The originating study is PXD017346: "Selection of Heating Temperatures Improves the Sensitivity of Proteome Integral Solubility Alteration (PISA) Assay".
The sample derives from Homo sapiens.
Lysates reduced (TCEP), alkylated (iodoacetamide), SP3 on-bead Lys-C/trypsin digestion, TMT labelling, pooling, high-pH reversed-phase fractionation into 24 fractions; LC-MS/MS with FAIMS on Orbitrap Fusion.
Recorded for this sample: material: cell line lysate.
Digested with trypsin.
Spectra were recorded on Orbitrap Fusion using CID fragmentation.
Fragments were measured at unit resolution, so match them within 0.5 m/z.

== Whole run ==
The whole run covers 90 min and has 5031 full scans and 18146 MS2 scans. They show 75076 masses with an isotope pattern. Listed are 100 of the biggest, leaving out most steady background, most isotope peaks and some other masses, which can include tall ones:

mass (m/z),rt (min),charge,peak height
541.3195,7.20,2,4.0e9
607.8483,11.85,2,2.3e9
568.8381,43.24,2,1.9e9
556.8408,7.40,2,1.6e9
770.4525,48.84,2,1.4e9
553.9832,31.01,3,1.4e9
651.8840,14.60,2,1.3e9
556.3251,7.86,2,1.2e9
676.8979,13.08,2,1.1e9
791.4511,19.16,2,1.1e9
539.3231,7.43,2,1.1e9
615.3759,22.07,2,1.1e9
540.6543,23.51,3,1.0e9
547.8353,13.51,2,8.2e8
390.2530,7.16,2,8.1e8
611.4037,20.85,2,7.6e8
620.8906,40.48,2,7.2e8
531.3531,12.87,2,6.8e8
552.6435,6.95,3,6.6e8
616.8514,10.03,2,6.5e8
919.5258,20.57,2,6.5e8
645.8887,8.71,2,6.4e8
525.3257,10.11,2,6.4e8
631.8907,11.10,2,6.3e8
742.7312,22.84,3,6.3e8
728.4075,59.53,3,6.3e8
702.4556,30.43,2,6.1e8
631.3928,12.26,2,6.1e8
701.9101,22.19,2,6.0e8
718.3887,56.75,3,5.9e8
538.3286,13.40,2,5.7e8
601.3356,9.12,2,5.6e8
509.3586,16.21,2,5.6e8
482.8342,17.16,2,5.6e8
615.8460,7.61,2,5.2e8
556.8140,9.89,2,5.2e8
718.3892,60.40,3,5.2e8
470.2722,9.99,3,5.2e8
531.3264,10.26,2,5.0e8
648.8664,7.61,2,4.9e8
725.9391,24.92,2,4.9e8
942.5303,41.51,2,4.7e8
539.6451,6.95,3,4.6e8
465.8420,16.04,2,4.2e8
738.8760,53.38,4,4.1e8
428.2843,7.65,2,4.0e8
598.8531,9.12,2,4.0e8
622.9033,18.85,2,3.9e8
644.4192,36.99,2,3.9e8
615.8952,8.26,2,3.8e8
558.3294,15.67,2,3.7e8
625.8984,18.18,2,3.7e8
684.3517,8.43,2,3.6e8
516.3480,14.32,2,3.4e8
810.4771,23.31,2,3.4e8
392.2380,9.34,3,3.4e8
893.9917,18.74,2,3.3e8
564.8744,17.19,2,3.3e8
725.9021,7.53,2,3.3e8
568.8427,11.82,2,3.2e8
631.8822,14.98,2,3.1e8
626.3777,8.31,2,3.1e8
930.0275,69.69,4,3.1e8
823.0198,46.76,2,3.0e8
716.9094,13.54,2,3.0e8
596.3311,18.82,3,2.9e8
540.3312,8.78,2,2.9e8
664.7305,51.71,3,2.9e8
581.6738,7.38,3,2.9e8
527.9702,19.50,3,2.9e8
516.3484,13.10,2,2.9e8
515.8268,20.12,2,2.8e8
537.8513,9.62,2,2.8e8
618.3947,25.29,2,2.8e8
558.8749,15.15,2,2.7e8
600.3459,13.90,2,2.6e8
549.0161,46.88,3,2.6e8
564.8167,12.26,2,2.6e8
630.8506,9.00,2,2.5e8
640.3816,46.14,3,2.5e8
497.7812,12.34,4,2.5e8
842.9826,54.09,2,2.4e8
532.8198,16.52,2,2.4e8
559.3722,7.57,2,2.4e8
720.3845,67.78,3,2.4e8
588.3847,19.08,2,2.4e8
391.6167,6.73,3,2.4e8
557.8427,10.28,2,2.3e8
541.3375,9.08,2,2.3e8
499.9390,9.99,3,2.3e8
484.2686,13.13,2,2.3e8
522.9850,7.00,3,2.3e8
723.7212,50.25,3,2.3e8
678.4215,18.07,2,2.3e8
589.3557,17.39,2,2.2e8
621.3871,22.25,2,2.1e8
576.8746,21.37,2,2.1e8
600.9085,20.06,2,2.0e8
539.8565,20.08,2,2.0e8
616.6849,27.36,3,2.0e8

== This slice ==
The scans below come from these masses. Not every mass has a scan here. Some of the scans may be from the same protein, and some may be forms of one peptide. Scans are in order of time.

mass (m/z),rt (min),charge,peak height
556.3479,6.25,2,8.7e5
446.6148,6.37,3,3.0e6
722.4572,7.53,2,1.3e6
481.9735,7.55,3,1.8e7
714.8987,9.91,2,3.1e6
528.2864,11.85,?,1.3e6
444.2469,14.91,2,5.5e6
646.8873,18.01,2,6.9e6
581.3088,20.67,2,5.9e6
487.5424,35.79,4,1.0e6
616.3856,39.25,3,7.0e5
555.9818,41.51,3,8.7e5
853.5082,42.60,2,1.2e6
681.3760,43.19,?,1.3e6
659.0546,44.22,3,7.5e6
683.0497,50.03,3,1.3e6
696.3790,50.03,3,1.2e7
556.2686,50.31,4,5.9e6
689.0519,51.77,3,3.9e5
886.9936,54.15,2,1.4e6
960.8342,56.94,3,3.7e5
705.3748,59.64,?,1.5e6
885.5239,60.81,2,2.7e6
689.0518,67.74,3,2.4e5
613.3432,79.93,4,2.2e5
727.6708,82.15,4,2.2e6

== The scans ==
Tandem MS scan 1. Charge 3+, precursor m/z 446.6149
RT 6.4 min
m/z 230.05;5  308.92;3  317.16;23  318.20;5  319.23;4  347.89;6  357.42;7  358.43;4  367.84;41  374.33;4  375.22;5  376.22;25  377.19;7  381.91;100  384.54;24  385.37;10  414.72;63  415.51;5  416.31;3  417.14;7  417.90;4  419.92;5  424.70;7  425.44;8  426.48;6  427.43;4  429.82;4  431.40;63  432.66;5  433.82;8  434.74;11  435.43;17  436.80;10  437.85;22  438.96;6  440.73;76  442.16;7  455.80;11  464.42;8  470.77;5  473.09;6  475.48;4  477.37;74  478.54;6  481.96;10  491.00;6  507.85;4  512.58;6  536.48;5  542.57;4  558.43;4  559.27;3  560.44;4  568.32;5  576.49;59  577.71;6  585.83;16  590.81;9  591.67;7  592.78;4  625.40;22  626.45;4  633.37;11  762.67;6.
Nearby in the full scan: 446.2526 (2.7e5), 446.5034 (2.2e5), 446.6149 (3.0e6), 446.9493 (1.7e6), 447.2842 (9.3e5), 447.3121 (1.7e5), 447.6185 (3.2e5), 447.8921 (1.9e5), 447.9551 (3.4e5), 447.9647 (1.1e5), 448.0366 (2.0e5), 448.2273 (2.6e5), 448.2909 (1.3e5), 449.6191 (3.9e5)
Sequence: (tmt)-QPLGHVTK(tmt)
Certainty: secure
Protein: Nucleolar and spindle-associated protein 1 (NUSAP1, Q9BXS6)
Interpreted peaks: 376.22 is y1+, 477.37 is y2+, 576.49 is y3+, 568.32 is b3+, 625.40 is b4+, 381.91 is b5++, 431.40 is b6++, 481.96 is b7++ or y7-H2O++, 440.73 is prec-H2O+++, 377.19 is y1+ M+1, 478.54 is y2+ M+1, 626.45 is b4+ M+1

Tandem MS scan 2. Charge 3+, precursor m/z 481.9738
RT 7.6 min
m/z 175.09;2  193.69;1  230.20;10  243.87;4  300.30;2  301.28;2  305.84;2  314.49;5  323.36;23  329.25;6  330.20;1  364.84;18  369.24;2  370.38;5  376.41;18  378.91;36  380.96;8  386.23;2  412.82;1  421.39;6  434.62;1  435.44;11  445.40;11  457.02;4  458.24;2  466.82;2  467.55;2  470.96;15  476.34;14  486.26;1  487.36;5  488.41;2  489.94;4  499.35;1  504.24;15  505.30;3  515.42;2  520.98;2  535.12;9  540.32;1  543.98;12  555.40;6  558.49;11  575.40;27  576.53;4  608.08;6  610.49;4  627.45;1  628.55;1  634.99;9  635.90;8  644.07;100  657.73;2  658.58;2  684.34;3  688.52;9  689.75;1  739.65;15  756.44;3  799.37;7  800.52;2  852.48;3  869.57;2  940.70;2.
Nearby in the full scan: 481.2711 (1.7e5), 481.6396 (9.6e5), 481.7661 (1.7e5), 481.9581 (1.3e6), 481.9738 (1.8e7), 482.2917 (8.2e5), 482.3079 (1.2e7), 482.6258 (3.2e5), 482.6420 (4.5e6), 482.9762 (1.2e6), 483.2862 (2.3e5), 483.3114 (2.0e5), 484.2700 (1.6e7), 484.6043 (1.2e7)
Sequence: (tmt)-RLQEIAQK(tmt)
Certainty: secure
Protein: Ribonucleases P/MRP protein subunit POP1 (POP1, Q99575)
Interpreted peaks: 376.41 is y1+, 504.24 is y2+, 575.40 is y3+, 688.52 is y4+, 386.23 is b1+, 314.49 is b3++, 756.44 is b4+, 378.91 is b4++, 435.44 is b5++, 940.70 is b6+, 470.96 is b6++, 535.12 is b7++, 487.36 is y2-NH3+, 558.49 is y3-NH3+, 610.49 is b3-NH3+, 476.34 is prec-H2O+++, 488.41 is y2-NH3+ M+1, 505.30 is y2+ M+1, 576.53 is y3+ M+1

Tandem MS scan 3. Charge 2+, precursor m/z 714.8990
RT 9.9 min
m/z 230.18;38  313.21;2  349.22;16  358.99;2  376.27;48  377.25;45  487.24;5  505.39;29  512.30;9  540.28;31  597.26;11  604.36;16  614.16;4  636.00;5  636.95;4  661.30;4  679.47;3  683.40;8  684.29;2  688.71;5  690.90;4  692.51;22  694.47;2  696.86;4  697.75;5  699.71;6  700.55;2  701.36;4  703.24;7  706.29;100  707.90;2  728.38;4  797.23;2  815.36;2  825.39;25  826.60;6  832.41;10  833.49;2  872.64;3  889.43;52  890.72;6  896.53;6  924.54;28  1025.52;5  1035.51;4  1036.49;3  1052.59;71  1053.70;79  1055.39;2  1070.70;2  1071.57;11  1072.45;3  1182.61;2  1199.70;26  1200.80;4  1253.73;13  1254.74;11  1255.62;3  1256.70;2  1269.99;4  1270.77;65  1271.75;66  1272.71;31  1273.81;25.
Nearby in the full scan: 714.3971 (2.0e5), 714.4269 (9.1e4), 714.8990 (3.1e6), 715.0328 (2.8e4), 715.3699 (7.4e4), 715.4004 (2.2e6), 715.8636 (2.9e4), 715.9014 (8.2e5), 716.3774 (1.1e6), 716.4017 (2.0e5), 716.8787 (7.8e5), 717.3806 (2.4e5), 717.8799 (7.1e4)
Sequence: (tmt)-FYGNNVEK(tmt)
Certainty: secure
Protein: Sentrin-specific protease 6 (SENP6, Q9GZR1)
Interpreted peaks: 376.27 is y1+, 505.39 is y2+, 604.36 is y3+, 832.41 is y5+, 889.43 is y6+, 1052.59 is y7+, 540.28 is b2+, 597.26 is b3+, 825.39 is b5+, 924.54 is b6+, 1053.70 is b7+, 487.24 is y2-H2O+, 701.36 is y4-NH3+, 815.36 is y5-NH3+, 694.47 is b4-NH3+, 349.22 is a1+, 512.30 is a2+, 683.40 is a4+, 896.53 is a6+, 1025.52 is a7+, 706.29 is prec-H2O++, 833.49 is y5+ M+1

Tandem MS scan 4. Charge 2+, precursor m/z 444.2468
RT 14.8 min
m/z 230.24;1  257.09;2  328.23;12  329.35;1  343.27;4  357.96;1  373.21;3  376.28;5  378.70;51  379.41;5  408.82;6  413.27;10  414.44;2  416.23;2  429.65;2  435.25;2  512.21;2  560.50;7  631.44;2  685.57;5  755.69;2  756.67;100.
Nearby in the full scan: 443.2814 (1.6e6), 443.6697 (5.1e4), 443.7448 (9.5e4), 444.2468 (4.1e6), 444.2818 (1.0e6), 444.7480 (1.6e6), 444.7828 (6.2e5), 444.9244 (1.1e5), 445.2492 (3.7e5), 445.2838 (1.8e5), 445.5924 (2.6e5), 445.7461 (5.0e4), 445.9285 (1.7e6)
Sequence: unknown

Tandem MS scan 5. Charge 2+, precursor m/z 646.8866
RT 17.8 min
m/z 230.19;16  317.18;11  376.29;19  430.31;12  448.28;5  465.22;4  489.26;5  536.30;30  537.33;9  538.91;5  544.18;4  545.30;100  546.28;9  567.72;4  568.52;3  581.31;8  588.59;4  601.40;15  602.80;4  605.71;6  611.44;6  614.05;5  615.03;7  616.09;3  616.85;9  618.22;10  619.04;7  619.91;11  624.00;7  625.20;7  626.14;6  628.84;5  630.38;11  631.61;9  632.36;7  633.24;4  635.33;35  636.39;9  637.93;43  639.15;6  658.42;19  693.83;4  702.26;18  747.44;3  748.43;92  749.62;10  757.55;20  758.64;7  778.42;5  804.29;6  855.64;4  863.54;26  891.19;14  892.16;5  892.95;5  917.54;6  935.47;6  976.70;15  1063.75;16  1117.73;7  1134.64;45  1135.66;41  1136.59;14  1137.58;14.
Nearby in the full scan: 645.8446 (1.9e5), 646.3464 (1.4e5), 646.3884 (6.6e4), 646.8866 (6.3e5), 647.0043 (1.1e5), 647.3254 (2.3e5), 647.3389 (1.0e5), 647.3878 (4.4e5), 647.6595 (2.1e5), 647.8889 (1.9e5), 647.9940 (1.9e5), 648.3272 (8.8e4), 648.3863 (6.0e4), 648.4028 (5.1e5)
Sequence: (tmt)-SLDIVC(cam)K(tmt)
Certainty: secure
Protein: Large ribosomal subunit protein uL15m (MRPL15, Q9P015)
Interpreted peaks: 376.29 is y1+, 536.30 is y2+, 635.33 is y3+, 748.43 is y4+, 863.54 is y5+, 976.70 is y6+, 317.18 is b1+, 430.31 is b2+, 545.30 is b3+, 658.42 is b4+, 757.55 is b5+, 917.54 is b6+, 630.38 is a4+, 637.93 is prec-H2O++, 537.33 is y2+ M+1, 546.28 is b3+ M+1, 636.39 is y3+ M+1, 749.62 is y4+ M+1, 758.64 is b5+ M+1

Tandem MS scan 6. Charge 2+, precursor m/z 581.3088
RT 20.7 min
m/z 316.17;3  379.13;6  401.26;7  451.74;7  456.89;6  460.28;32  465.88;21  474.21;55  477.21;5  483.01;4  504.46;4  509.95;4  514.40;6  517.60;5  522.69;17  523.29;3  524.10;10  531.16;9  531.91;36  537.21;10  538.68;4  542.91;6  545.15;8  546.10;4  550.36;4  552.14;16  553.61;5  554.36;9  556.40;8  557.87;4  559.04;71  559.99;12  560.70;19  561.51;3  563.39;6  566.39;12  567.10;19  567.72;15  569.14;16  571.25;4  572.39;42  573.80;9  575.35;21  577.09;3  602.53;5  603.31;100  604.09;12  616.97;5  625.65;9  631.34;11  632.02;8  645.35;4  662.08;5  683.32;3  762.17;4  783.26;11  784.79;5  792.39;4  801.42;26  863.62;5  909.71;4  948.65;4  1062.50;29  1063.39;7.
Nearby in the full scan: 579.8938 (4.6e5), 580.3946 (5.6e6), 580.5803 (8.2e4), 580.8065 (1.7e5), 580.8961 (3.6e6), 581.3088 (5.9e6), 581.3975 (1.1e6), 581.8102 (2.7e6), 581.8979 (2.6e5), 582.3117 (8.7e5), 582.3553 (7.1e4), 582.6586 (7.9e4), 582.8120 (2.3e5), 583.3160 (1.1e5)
Sequence: no reliable match

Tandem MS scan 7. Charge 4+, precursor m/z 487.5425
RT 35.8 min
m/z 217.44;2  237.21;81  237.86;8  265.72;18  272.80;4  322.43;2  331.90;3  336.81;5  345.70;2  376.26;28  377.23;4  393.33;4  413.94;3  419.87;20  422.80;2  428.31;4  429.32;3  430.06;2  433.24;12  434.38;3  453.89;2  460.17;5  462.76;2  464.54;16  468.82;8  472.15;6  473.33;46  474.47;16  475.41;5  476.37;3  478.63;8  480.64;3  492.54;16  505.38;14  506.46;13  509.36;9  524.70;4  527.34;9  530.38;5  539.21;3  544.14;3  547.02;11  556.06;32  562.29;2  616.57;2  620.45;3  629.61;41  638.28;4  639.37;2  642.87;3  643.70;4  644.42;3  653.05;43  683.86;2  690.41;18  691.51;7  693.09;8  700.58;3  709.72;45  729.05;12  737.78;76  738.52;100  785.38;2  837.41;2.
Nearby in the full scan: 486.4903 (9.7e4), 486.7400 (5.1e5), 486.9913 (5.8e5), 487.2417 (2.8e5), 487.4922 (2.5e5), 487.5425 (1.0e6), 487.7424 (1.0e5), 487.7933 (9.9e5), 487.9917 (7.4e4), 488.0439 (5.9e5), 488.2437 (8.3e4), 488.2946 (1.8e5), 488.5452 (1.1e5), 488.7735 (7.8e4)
Sequence: (tmt)-LPSYFVRPDLGPK(tmt)
Certainty: secure
Protein: Lysine-specific demethylase 3B (KDM3B, Q7LBC6)
Interpreted peaks: 376.26 is y1+, 473.33 is y2+, 237.21 is y2++, 530.38 is y3+, 265.72 is y3++, 428.31 is y6++, 556.06 is y8++, 629.61 is y9++, 527.34 is b3+, 690.41 is b4+, 653.05 is b9++, 709.72 is b10++, 737.78 is b11++, 509.36 is b3-H2O+, 729.05 is b11-H2O++, 547.02 is b7++ or y8-H2O++, 377.23 is y1+ M+1, 474.47 is y2+ M+1, 691.51 is b4+ M+1

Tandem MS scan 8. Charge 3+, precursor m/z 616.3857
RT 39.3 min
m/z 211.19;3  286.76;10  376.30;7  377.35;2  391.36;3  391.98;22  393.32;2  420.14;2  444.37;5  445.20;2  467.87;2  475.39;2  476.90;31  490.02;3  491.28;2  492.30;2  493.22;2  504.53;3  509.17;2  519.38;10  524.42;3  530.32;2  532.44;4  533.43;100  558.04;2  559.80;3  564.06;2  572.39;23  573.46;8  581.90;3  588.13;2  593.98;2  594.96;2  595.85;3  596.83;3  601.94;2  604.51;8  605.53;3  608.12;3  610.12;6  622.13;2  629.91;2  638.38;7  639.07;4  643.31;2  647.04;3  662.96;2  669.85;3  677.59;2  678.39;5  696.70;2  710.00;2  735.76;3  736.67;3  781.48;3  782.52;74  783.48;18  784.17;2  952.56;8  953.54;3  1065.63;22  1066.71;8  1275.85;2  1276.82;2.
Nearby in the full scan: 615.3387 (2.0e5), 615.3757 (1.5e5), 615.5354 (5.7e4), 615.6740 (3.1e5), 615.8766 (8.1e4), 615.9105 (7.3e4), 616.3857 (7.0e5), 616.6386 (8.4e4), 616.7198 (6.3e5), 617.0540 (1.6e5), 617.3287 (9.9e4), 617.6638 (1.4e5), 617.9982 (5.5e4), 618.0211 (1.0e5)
Sequence: (tmt)-TIPPEANIPIPVK(tmt)
Certainty: secure
Protein: Peptidyl-glycine alpha-amidating monooxygenase (PAM, P19021)
Interpreted peaks: 376.30 is y1+, 475.39 is y2+, 572.39 is y3+, 286.76 is y3++, 782.52 is y5+, 391.98 is y5++, 444.37 is b2+, 638.38 is b4+, 952.56 is b7+, 476.90 is b7++, 1065.63 is b8+, 533.43 is b8++, 581.90 is b9++, 1275.85 is b10+, 736.67 is b12++, 377.35 is y1+ M+1, 445.20 is b2+ M+1, 573.46 is y3+ M+1, 783.48 is y5+ M+1, 953.54 is b7+ M+1, 1066.71 is b8+ M+1, 1276.82 is b10+ M+1

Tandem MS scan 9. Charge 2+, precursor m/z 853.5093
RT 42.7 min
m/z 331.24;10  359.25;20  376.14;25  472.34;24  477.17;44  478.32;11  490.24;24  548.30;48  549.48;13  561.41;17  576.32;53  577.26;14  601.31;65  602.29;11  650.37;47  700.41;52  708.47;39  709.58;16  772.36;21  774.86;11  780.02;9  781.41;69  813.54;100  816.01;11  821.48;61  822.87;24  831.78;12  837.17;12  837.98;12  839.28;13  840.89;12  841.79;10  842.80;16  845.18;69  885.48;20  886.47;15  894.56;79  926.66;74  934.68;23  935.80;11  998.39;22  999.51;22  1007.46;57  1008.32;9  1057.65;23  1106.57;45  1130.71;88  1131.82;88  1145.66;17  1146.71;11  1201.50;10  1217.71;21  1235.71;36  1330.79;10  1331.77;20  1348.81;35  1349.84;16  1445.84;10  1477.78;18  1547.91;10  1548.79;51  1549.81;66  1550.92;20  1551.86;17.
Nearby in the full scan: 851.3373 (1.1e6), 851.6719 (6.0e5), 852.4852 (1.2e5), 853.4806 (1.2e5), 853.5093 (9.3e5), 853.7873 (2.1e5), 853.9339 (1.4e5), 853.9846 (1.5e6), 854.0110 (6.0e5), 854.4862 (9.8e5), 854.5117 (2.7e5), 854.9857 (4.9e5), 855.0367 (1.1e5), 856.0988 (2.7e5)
Sequence: (tmt)-SC(cam)VPVLIFANK(tmt)
Certainty: secure
Protein: ADP-ribosylation factor-like protein 3 (ARL3, P36405)
Interpreted peaks: 376.14 is y1+, 490.24 is y2+, 561.41 is y3+, 708.47 is y4+, 821.48 is y5+, 934.68 is y6+, 1130.71 is y8+, 477.17 is b2+, 576.32 is b3+, 772.36 is b5+, 885.48 is b6+, 1145.66 is b8+, 1330.79 is b10+, 359.25 is y1-NH3+, 472.34 is y2-H2O+, 548.30 is a3+, 478.32 is b2+ M+1, 577.26 is b3+ M+1, 709.58 is y4+ M+1, 935.80 is y6+ M+1, 1146.71 is b8+ M+1

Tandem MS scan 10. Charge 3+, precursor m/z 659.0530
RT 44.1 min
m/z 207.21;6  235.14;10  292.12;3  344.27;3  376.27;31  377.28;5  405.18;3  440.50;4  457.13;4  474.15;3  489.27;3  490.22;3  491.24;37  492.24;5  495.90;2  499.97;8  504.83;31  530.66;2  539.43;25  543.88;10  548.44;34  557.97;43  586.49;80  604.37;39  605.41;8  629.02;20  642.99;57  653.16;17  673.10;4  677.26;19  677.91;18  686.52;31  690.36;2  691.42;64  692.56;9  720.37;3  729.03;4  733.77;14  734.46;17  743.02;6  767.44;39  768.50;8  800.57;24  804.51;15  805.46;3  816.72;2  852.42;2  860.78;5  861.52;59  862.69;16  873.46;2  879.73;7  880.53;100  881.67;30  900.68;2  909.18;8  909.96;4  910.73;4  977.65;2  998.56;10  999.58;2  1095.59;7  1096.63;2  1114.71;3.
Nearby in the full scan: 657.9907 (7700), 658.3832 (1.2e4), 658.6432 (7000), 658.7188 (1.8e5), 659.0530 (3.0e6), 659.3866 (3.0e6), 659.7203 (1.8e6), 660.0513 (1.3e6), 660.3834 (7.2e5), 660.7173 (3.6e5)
Sequence: (tmt)-NLFYLPHGLSIDK(tmt)
Certainty: secure
Protein: Peptidyl-glycine alpha-amidating monooxygenase (PAM, P19021)
Interpreted peaks: 376.27 is y1+, 491.24 is y2+, 691.42 is y4+, 804.51 is y5+, 861.52 is y6+, 998.56 is y7+, 499.97 is y7++, 1095.59 is y8+, 548.44 is y8++, 816.72 is y12++, 344.27 is b1+, 767.44 is b4+, 880.53 is b5+, 977.65 is b6+, 489.27 is b6++, 1114.71 is b7+, 557.97 is b7++, 586.49 is b8++, 642.99 is b9++, 743.02 is b11++, 800.57 is b12++, 539.43 is y8-H2O++, 604.37 is y3+ or b3+, 677.26 is b10-H2O++ or y10-H2O++, 686.52 is y10++ or b10++, 653.16 is prec-H2O+++, 377.28 is y1+ M+1, 492.24 is y2+ M+1, 692.56 is y4+ M+1, 768.50 is b4+ M+1, 805.46 is y5+ M+1, 862.69 is y6+ M+1, 881.67 is b5+ M+1, 999.58 is y7+ M+1

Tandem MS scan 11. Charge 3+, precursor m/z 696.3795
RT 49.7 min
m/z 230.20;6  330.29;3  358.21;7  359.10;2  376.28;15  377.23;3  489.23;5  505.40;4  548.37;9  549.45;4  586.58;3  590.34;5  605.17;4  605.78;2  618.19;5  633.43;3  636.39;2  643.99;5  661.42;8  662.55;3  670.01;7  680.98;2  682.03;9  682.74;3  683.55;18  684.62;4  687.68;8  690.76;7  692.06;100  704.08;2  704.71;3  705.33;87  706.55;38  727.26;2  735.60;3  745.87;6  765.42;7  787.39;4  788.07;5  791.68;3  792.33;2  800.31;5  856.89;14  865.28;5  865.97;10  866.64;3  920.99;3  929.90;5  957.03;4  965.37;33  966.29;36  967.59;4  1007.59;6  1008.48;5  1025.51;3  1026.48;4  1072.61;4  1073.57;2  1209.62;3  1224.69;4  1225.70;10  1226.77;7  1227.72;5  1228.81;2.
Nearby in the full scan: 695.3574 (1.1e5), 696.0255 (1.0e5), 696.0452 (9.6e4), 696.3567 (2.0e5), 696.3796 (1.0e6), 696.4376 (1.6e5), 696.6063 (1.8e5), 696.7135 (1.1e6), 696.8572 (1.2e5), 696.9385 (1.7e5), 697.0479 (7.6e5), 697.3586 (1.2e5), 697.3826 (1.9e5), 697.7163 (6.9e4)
Sequence: unknown

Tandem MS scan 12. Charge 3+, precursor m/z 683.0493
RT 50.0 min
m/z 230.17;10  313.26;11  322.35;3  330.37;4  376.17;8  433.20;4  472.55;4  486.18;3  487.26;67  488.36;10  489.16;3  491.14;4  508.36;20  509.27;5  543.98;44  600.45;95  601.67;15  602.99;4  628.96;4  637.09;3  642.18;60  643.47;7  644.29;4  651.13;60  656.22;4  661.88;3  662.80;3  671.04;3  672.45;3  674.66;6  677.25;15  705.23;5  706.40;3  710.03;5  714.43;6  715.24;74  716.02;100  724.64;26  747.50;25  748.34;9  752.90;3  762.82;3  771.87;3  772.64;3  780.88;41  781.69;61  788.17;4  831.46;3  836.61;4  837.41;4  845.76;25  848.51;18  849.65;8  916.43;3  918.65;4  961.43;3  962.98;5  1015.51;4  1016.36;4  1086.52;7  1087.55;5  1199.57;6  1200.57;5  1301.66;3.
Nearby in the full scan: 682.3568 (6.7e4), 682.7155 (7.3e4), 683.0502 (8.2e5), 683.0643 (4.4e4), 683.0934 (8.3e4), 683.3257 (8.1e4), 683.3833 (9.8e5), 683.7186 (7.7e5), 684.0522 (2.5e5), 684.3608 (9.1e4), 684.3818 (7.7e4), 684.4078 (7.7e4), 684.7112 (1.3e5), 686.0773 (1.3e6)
Sequence: (tmt)-QMTDPNVALTFLE(-h2o)K(tmt)
Certainty: probable
Protein: 26S proteasome non-ATPase regulatory subunit 13 (PSMD13, Q9UNM6)
Interpreted peaks: 376.17 is y1+, 487.26 is y2+, 747.50 is y4+, 848.51 is y5+, 845.76 is y13++, 705.23 is b4+, 916.43 is b6+, 1015.51 is b7+, 508.36 is b7++, 1086.52 is b8+, 543.98 is b8++, 1199.57 is b9+, 651.13 is b10++, 724.64 is b11++, 780.88 is b12++, 831.46 is y5-NH3+, 715.24 is b11-H2O++, 600.45 is y3+ or b9++, 488.36 is y2+ M+1, 706.40 is b4+ M+1, 748.34 is y4+ M+1, 849.65 is y5+ M+1, 1087.55 is b8+ M+1, 1200.57 is b9+ M+1

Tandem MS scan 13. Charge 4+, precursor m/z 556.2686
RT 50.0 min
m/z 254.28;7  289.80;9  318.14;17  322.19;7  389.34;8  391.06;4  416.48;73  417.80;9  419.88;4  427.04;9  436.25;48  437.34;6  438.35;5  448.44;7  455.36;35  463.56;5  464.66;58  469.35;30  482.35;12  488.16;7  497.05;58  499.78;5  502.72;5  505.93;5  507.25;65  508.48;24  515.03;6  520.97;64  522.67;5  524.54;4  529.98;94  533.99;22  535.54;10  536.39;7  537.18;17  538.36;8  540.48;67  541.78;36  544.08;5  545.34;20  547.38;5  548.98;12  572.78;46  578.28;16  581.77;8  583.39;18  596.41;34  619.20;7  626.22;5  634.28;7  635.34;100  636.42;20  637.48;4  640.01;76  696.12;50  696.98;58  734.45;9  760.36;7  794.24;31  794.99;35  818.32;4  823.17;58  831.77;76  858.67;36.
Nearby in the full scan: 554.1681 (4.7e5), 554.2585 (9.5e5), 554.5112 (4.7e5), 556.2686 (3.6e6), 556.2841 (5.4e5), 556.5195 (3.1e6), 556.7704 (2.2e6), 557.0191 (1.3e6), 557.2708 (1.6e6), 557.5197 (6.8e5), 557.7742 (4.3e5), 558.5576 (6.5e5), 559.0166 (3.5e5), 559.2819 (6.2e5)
Sequence: none found

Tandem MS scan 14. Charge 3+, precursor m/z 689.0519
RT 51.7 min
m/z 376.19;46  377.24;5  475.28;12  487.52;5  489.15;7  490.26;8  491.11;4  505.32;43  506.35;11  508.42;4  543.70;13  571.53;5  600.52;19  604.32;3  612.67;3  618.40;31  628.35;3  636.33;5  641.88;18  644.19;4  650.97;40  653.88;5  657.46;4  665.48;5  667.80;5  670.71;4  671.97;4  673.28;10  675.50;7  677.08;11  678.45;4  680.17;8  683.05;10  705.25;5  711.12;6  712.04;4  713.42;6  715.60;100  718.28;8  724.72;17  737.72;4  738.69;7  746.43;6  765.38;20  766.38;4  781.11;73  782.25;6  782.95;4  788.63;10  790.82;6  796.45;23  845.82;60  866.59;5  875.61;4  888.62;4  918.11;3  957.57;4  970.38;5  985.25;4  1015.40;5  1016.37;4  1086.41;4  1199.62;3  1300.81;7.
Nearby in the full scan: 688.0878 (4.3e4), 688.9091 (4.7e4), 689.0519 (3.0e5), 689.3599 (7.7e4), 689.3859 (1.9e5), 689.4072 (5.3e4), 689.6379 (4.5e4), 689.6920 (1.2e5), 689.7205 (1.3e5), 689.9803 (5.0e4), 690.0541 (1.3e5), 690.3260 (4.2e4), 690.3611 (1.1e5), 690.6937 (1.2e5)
Against scan 12, the neutral mass is about 18.01 Da heavier. Shared peaks include that scan's b7++, b8+, b8++, b9+, b10++, b11++, b12++ and y1+. Moved by the same mass: scan 12's y2+ to 505.32, y4+ to 765.38, y5+ to 866.59.
Sequence: (tmt)-QMTDPNVALTFLEK(tmt)
Certainty: secure
Protein: 26S proteasome non-ATPase regulatory subunit 13 (PSMD13, Q9UNM6)
Interpreted peaks: 376.19 is y1+, 505.32 is y2+, 618.40 is y3+, 765.38 is y4+, 866.59 is y5+, 788.63 is y12++, 489.15 is b2+, 705.25 is b4+, 1015.40 is b7+, 508.42 is b7++, 1086.41 is b8+, 543.70 is b8++, 1199.62 is b9+, 600.52 is b9++, 1300.81 is b10+, 650.97 is b10++, 724.72 is b11++, 781.11 is b12++, 845.82 is b13++, 641.88 is b10-H2O++, 715.60 is b11-H2O++, 683.05 is prec-H2O+++, 377.24 is y1+ M+1, 506.35 is y2+ M+1, 766.38 is y4+ M+1, 1016.37 is b7+ M+1

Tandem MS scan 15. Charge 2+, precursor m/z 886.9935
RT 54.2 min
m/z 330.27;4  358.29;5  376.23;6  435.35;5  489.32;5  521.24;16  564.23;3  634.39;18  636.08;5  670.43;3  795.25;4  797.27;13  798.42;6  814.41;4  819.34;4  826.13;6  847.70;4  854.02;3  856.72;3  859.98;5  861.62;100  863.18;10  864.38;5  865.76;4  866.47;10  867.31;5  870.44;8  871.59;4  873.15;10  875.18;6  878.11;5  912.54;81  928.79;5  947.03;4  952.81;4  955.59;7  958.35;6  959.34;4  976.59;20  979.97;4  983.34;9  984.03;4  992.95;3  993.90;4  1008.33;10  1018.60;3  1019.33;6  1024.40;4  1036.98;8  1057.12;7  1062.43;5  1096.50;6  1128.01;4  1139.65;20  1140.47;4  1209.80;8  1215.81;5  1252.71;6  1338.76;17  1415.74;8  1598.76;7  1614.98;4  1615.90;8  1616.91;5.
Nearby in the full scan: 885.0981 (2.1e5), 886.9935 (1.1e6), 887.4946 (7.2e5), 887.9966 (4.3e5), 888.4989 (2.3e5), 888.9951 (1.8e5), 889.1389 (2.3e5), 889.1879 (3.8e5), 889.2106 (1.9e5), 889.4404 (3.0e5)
Sequence: (tmt)-GAYIYN(deam)ALIEFIR
Certainty: secure
Protein: Threonine--tRNA ligase 1, cytoplasmic (TARS1, P26639)
Interpreted peaks: 435.35 is y3+, 564.23 is y4+, 861.62 is y7+, 976.59 is y8+, 1139.65 is y9+, 1252.71 is y10+, 1415.74 is y11+, 358.29 is b2+, 521.24 is b3+, 634.39 is b4+, 797.27 is b5+, 912.54 is b6+, 983.34 is b7+, 1096.50 is b8+, 1209.80 is b9+, 1338.76 is b10+, 1598.76 is b12+, 330.27 is a2+, 955.59 is a7+, 878.11 is prec-H2O++, 798.42 is b5+ M+1, 1140.47 is y9+ M+1

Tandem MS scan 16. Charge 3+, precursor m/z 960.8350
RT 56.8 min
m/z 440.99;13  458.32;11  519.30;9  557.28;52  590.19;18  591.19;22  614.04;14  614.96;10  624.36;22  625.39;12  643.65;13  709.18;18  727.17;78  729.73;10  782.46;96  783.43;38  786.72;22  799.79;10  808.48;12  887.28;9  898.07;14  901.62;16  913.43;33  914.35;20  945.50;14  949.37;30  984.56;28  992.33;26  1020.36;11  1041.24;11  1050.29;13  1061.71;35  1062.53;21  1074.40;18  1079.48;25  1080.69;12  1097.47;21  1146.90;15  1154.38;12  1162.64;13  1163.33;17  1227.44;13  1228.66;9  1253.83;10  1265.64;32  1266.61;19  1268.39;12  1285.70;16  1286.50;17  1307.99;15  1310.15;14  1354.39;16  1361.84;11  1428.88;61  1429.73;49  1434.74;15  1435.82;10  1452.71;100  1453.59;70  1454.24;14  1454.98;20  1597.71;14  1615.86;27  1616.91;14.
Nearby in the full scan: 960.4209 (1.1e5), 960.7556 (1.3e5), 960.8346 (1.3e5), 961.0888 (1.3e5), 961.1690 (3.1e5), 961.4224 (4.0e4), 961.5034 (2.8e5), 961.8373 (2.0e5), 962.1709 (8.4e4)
Sequence: (tmt)-VEVPQPLSWYPEELAWHTNLSR
Certainty: secure
Protein: RNA cytosine C(5)-methyltransferase NSUN2 (NSUN2, Q08J23)
Interpreted peaks: 590.19 is y5+, 913.43 is y7+, 1097.47 is y9+, 614.04 is y10++, 1452.71 is y12+, 1615.86 is y13+, 901.62 is y14++, 1050.29 is y17++, 1162.64 is y19++, 458.32 is b2+, 557.28 is b3+, 782.46 is b5+, 1265.64 is b9+, 1428.88 is b10+, 949.37 is b14++, 1253.83 is b19++, 1310.15 is b20++, 727.17 is y6+ or y12++, 808.48 is y13++ or y20+++, 984.56 is y8+ or b15++, 1079.48 is b8+ or y9-H2O+, 783.43 is b5+ M+1, 914.35 is y7+ M+1, 1266.61 is b9+ M+1, 1429.73 is b10+ M+1, 1453.59 is y12+ M+1, 1616.91 is y13+ M+1

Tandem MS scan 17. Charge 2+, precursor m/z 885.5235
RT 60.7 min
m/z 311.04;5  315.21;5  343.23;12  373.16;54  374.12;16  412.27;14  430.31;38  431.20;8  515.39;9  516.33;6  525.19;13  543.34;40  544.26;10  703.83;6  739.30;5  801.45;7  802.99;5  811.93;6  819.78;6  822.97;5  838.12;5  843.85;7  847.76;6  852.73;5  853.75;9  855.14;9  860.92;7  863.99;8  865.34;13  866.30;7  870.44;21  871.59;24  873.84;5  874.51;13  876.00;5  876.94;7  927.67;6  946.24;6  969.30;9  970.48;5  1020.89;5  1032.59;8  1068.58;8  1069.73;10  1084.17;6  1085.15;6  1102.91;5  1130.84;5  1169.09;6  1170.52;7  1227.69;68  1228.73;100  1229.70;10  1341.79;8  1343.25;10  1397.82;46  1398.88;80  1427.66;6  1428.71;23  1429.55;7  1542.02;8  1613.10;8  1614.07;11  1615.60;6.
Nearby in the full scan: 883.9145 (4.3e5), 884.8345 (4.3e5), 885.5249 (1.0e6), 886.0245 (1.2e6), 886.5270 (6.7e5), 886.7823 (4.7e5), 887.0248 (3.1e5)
Sequence: (tmt)-LSIPVMVVTLDPTR
Certainty: secure
Protein: Membralin (TMEM259, Q4ZIN3)
Interpreted peaks: 373.16 is y3+, 801.45 is y7+, 1227.69 is y11+, 1427.66 is y13+, 343.23 is b1+, 430.31 is b2+, 543.34 is b3+, 870.44 is b6+, 1068.58 is b8+, 1397.82 is b11+, 412.27 is b2-H2O+, 525.19 is b3-H2O+, 315.21 is a1+, 515.39 is a3+, 374.12 is y3+ M+1, 431.20 is b2+ M+1, 544.26 is b3+ M+1

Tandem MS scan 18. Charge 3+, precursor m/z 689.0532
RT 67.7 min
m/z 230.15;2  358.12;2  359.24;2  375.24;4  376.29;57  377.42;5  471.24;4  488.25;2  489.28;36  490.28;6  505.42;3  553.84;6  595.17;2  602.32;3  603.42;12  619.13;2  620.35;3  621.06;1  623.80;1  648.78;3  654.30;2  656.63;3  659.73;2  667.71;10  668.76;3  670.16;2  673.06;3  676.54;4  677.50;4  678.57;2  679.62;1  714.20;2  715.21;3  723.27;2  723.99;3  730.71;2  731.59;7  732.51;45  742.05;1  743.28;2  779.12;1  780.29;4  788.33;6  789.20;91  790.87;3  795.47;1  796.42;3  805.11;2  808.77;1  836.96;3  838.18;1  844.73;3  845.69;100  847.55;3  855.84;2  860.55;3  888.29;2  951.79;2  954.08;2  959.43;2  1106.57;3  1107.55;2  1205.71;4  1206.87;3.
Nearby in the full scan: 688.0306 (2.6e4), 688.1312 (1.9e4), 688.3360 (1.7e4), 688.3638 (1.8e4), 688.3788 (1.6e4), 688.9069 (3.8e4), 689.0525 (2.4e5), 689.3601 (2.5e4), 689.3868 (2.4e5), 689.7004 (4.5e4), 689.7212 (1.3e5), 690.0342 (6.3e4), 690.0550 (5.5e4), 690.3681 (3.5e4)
Sequence: (tmt)-VESNWNFVEELLK(tmt)
Certainty: secure
Protein: Protein MMS22-like (MMS22L, Q6ZRQ5)
Interpreted peaks: 376.29 is y1+, 489.28 is y2+, 731.59 is y4+, 860.55 is y5+, 1205.71 is b8+, 603.42 is b8++, 667.71 is b9++, 732.51 is b10++, 789.20 is b11++, 845.69 is b12++, 377.42 is y1+ M+1, 490.28 is y2+ M+1, 1206.87 is b8+ M+1

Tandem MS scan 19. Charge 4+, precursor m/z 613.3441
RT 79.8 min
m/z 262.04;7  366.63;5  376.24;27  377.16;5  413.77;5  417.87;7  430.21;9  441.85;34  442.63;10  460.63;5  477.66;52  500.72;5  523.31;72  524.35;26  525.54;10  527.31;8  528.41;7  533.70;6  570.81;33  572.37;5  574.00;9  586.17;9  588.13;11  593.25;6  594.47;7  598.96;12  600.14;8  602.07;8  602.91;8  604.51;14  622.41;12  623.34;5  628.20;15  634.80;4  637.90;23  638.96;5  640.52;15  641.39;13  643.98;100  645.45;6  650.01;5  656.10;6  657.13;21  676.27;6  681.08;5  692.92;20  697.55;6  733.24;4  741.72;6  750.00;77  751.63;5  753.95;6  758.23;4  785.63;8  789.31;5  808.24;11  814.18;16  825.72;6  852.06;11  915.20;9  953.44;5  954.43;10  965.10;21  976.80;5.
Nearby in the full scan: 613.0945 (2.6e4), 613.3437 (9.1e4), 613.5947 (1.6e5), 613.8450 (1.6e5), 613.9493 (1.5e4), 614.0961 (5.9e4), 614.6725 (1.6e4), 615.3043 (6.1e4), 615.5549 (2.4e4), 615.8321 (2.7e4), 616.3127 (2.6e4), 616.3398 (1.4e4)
Sequence: (tmt)-LLALGQGAWDMIDSQVFK(tmt)
Certainty: secure
Protein: Isoform 2 of Negative elongation factor B (NELFB, Q8WX92-2) (or a close relative)
Interpreted peaks: 376.24 is y1+, 523.31 is y2+, 622.41 is y3+, 598.96 is y8++, 527.31 is b3+, 640.52 is b4+, 697.55 is b5+, 441.85 is b7++, 570.81 is b9++, 628.20 is b10++, 750.00 is b12++, 915.20 is b15++, 377.16 is y1+ M+1, 524.35 is y2+ M+1, 623.34 is y3+ M+1

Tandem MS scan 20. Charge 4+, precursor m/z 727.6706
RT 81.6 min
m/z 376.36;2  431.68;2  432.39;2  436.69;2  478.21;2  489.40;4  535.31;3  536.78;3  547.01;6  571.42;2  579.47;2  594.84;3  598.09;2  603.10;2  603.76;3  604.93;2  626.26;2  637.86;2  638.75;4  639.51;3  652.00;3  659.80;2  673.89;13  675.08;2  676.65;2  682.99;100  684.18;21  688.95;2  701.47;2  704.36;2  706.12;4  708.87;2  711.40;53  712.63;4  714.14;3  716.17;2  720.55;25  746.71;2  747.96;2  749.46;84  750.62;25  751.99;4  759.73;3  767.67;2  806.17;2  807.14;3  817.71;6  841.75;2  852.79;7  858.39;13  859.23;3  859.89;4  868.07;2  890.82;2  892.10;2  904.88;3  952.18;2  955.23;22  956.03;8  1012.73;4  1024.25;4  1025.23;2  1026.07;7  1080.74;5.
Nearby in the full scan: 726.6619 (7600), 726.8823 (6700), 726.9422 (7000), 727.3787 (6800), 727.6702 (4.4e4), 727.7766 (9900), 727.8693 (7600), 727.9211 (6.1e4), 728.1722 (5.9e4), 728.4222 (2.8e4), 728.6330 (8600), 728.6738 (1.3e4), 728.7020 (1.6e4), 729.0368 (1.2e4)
Sequence: (tmt)-SFAPILPHLAEEVFQHIPYIK(tmt)
Certainty: secure
Protein: Isoleucine--tRNA ligase, mitochondrial (IARS2, Q9NSE4)
Interpreted peaks: 489.40 is y2+, 749.46 is y4+, 751.99 is y10++, 535.31 is b3+, 858.39 is b6+, 955.23 is b15++, 682.99 is b16+++, 720.55 is b17+++, 750.62 is y4+ M+1, 859.23 is b6+ M+1

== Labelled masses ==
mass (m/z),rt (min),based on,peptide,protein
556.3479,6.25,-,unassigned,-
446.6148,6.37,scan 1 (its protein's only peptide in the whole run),(tmt)-QPLGHVTK(tmt),NUSAP1 (rests on one peptide)
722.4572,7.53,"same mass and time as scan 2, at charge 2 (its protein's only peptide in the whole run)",(tmt)-RLQEIAQK(tmt),POP1 (rests on one peptide)
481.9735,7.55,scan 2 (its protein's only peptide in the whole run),(tmt)-RLQEIAQK(tmt),POP1 (rests on one peptide)
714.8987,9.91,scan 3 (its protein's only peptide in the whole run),(tmt)-FYGNNVEK(tmt),SENP6 (rests on one peptide)
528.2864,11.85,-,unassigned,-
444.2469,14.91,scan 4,unassigned,-
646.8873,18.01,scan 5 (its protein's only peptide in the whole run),(tmt)-SLDIVC(cam)K(tmt),MRPL15 (rests on one peptide)
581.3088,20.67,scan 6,unassigned,-
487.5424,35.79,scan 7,(tmt)-LPSYFVRPDLGPK(tmt),KDM3B
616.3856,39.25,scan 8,(tmt)-TIPPEANIPIPVK(tmt),PAM
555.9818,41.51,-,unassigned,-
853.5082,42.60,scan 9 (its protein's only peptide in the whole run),(tmt)-SC(cam)VPVLIFANK(tmt),ARL3 (rests on one peptide)
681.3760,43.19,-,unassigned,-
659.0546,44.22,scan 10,(tmt)-NLFYLPHGLSIDK(tmt),PAM
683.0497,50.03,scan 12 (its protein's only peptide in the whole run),(tmt)-QMTDPNVALTFLE(-h2o)K(tmt),PSMD13 (rests on one peptide)
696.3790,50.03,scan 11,unassigned,-
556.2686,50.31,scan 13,unassigned,-
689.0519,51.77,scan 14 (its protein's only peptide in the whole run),(tmt)-QMTDPNVALTFLEK(tmt),PSMD13 (rests on one peptide)
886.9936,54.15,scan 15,(tmt)-GAYIYN(deam)ALIEFIR,TARS1
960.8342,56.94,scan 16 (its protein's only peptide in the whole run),(tmt)-VEVPQPLSWYPEELAWHTNLSR,NSUN2 (rests on one peptide)
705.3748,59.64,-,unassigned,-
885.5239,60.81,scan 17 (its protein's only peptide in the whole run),(tmt)-LSIPVMVVTLDPTR,TMEM259 (rests on one peptide)
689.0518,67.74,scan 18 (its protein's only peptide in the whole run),(tmt)-VESNWNFVEELLK(tmt),MMS22L (rests on one peptide)
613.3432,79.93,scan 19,(tmt)-LLALGQGAWDMIDSQVFK(tmt),NELFB (or a close relative)
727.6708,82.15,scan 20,(tmt)-SFAPILPHLAEEVFQHIPYIK(tmt),IARS2

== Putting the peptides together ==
- Scans 8 and 10: 2 peptides of Peptidyl-glycine alpha-amidating monooxygenase (PAM, P19021). These scans cover residues 340-352 and 576-588 of its 973 residues.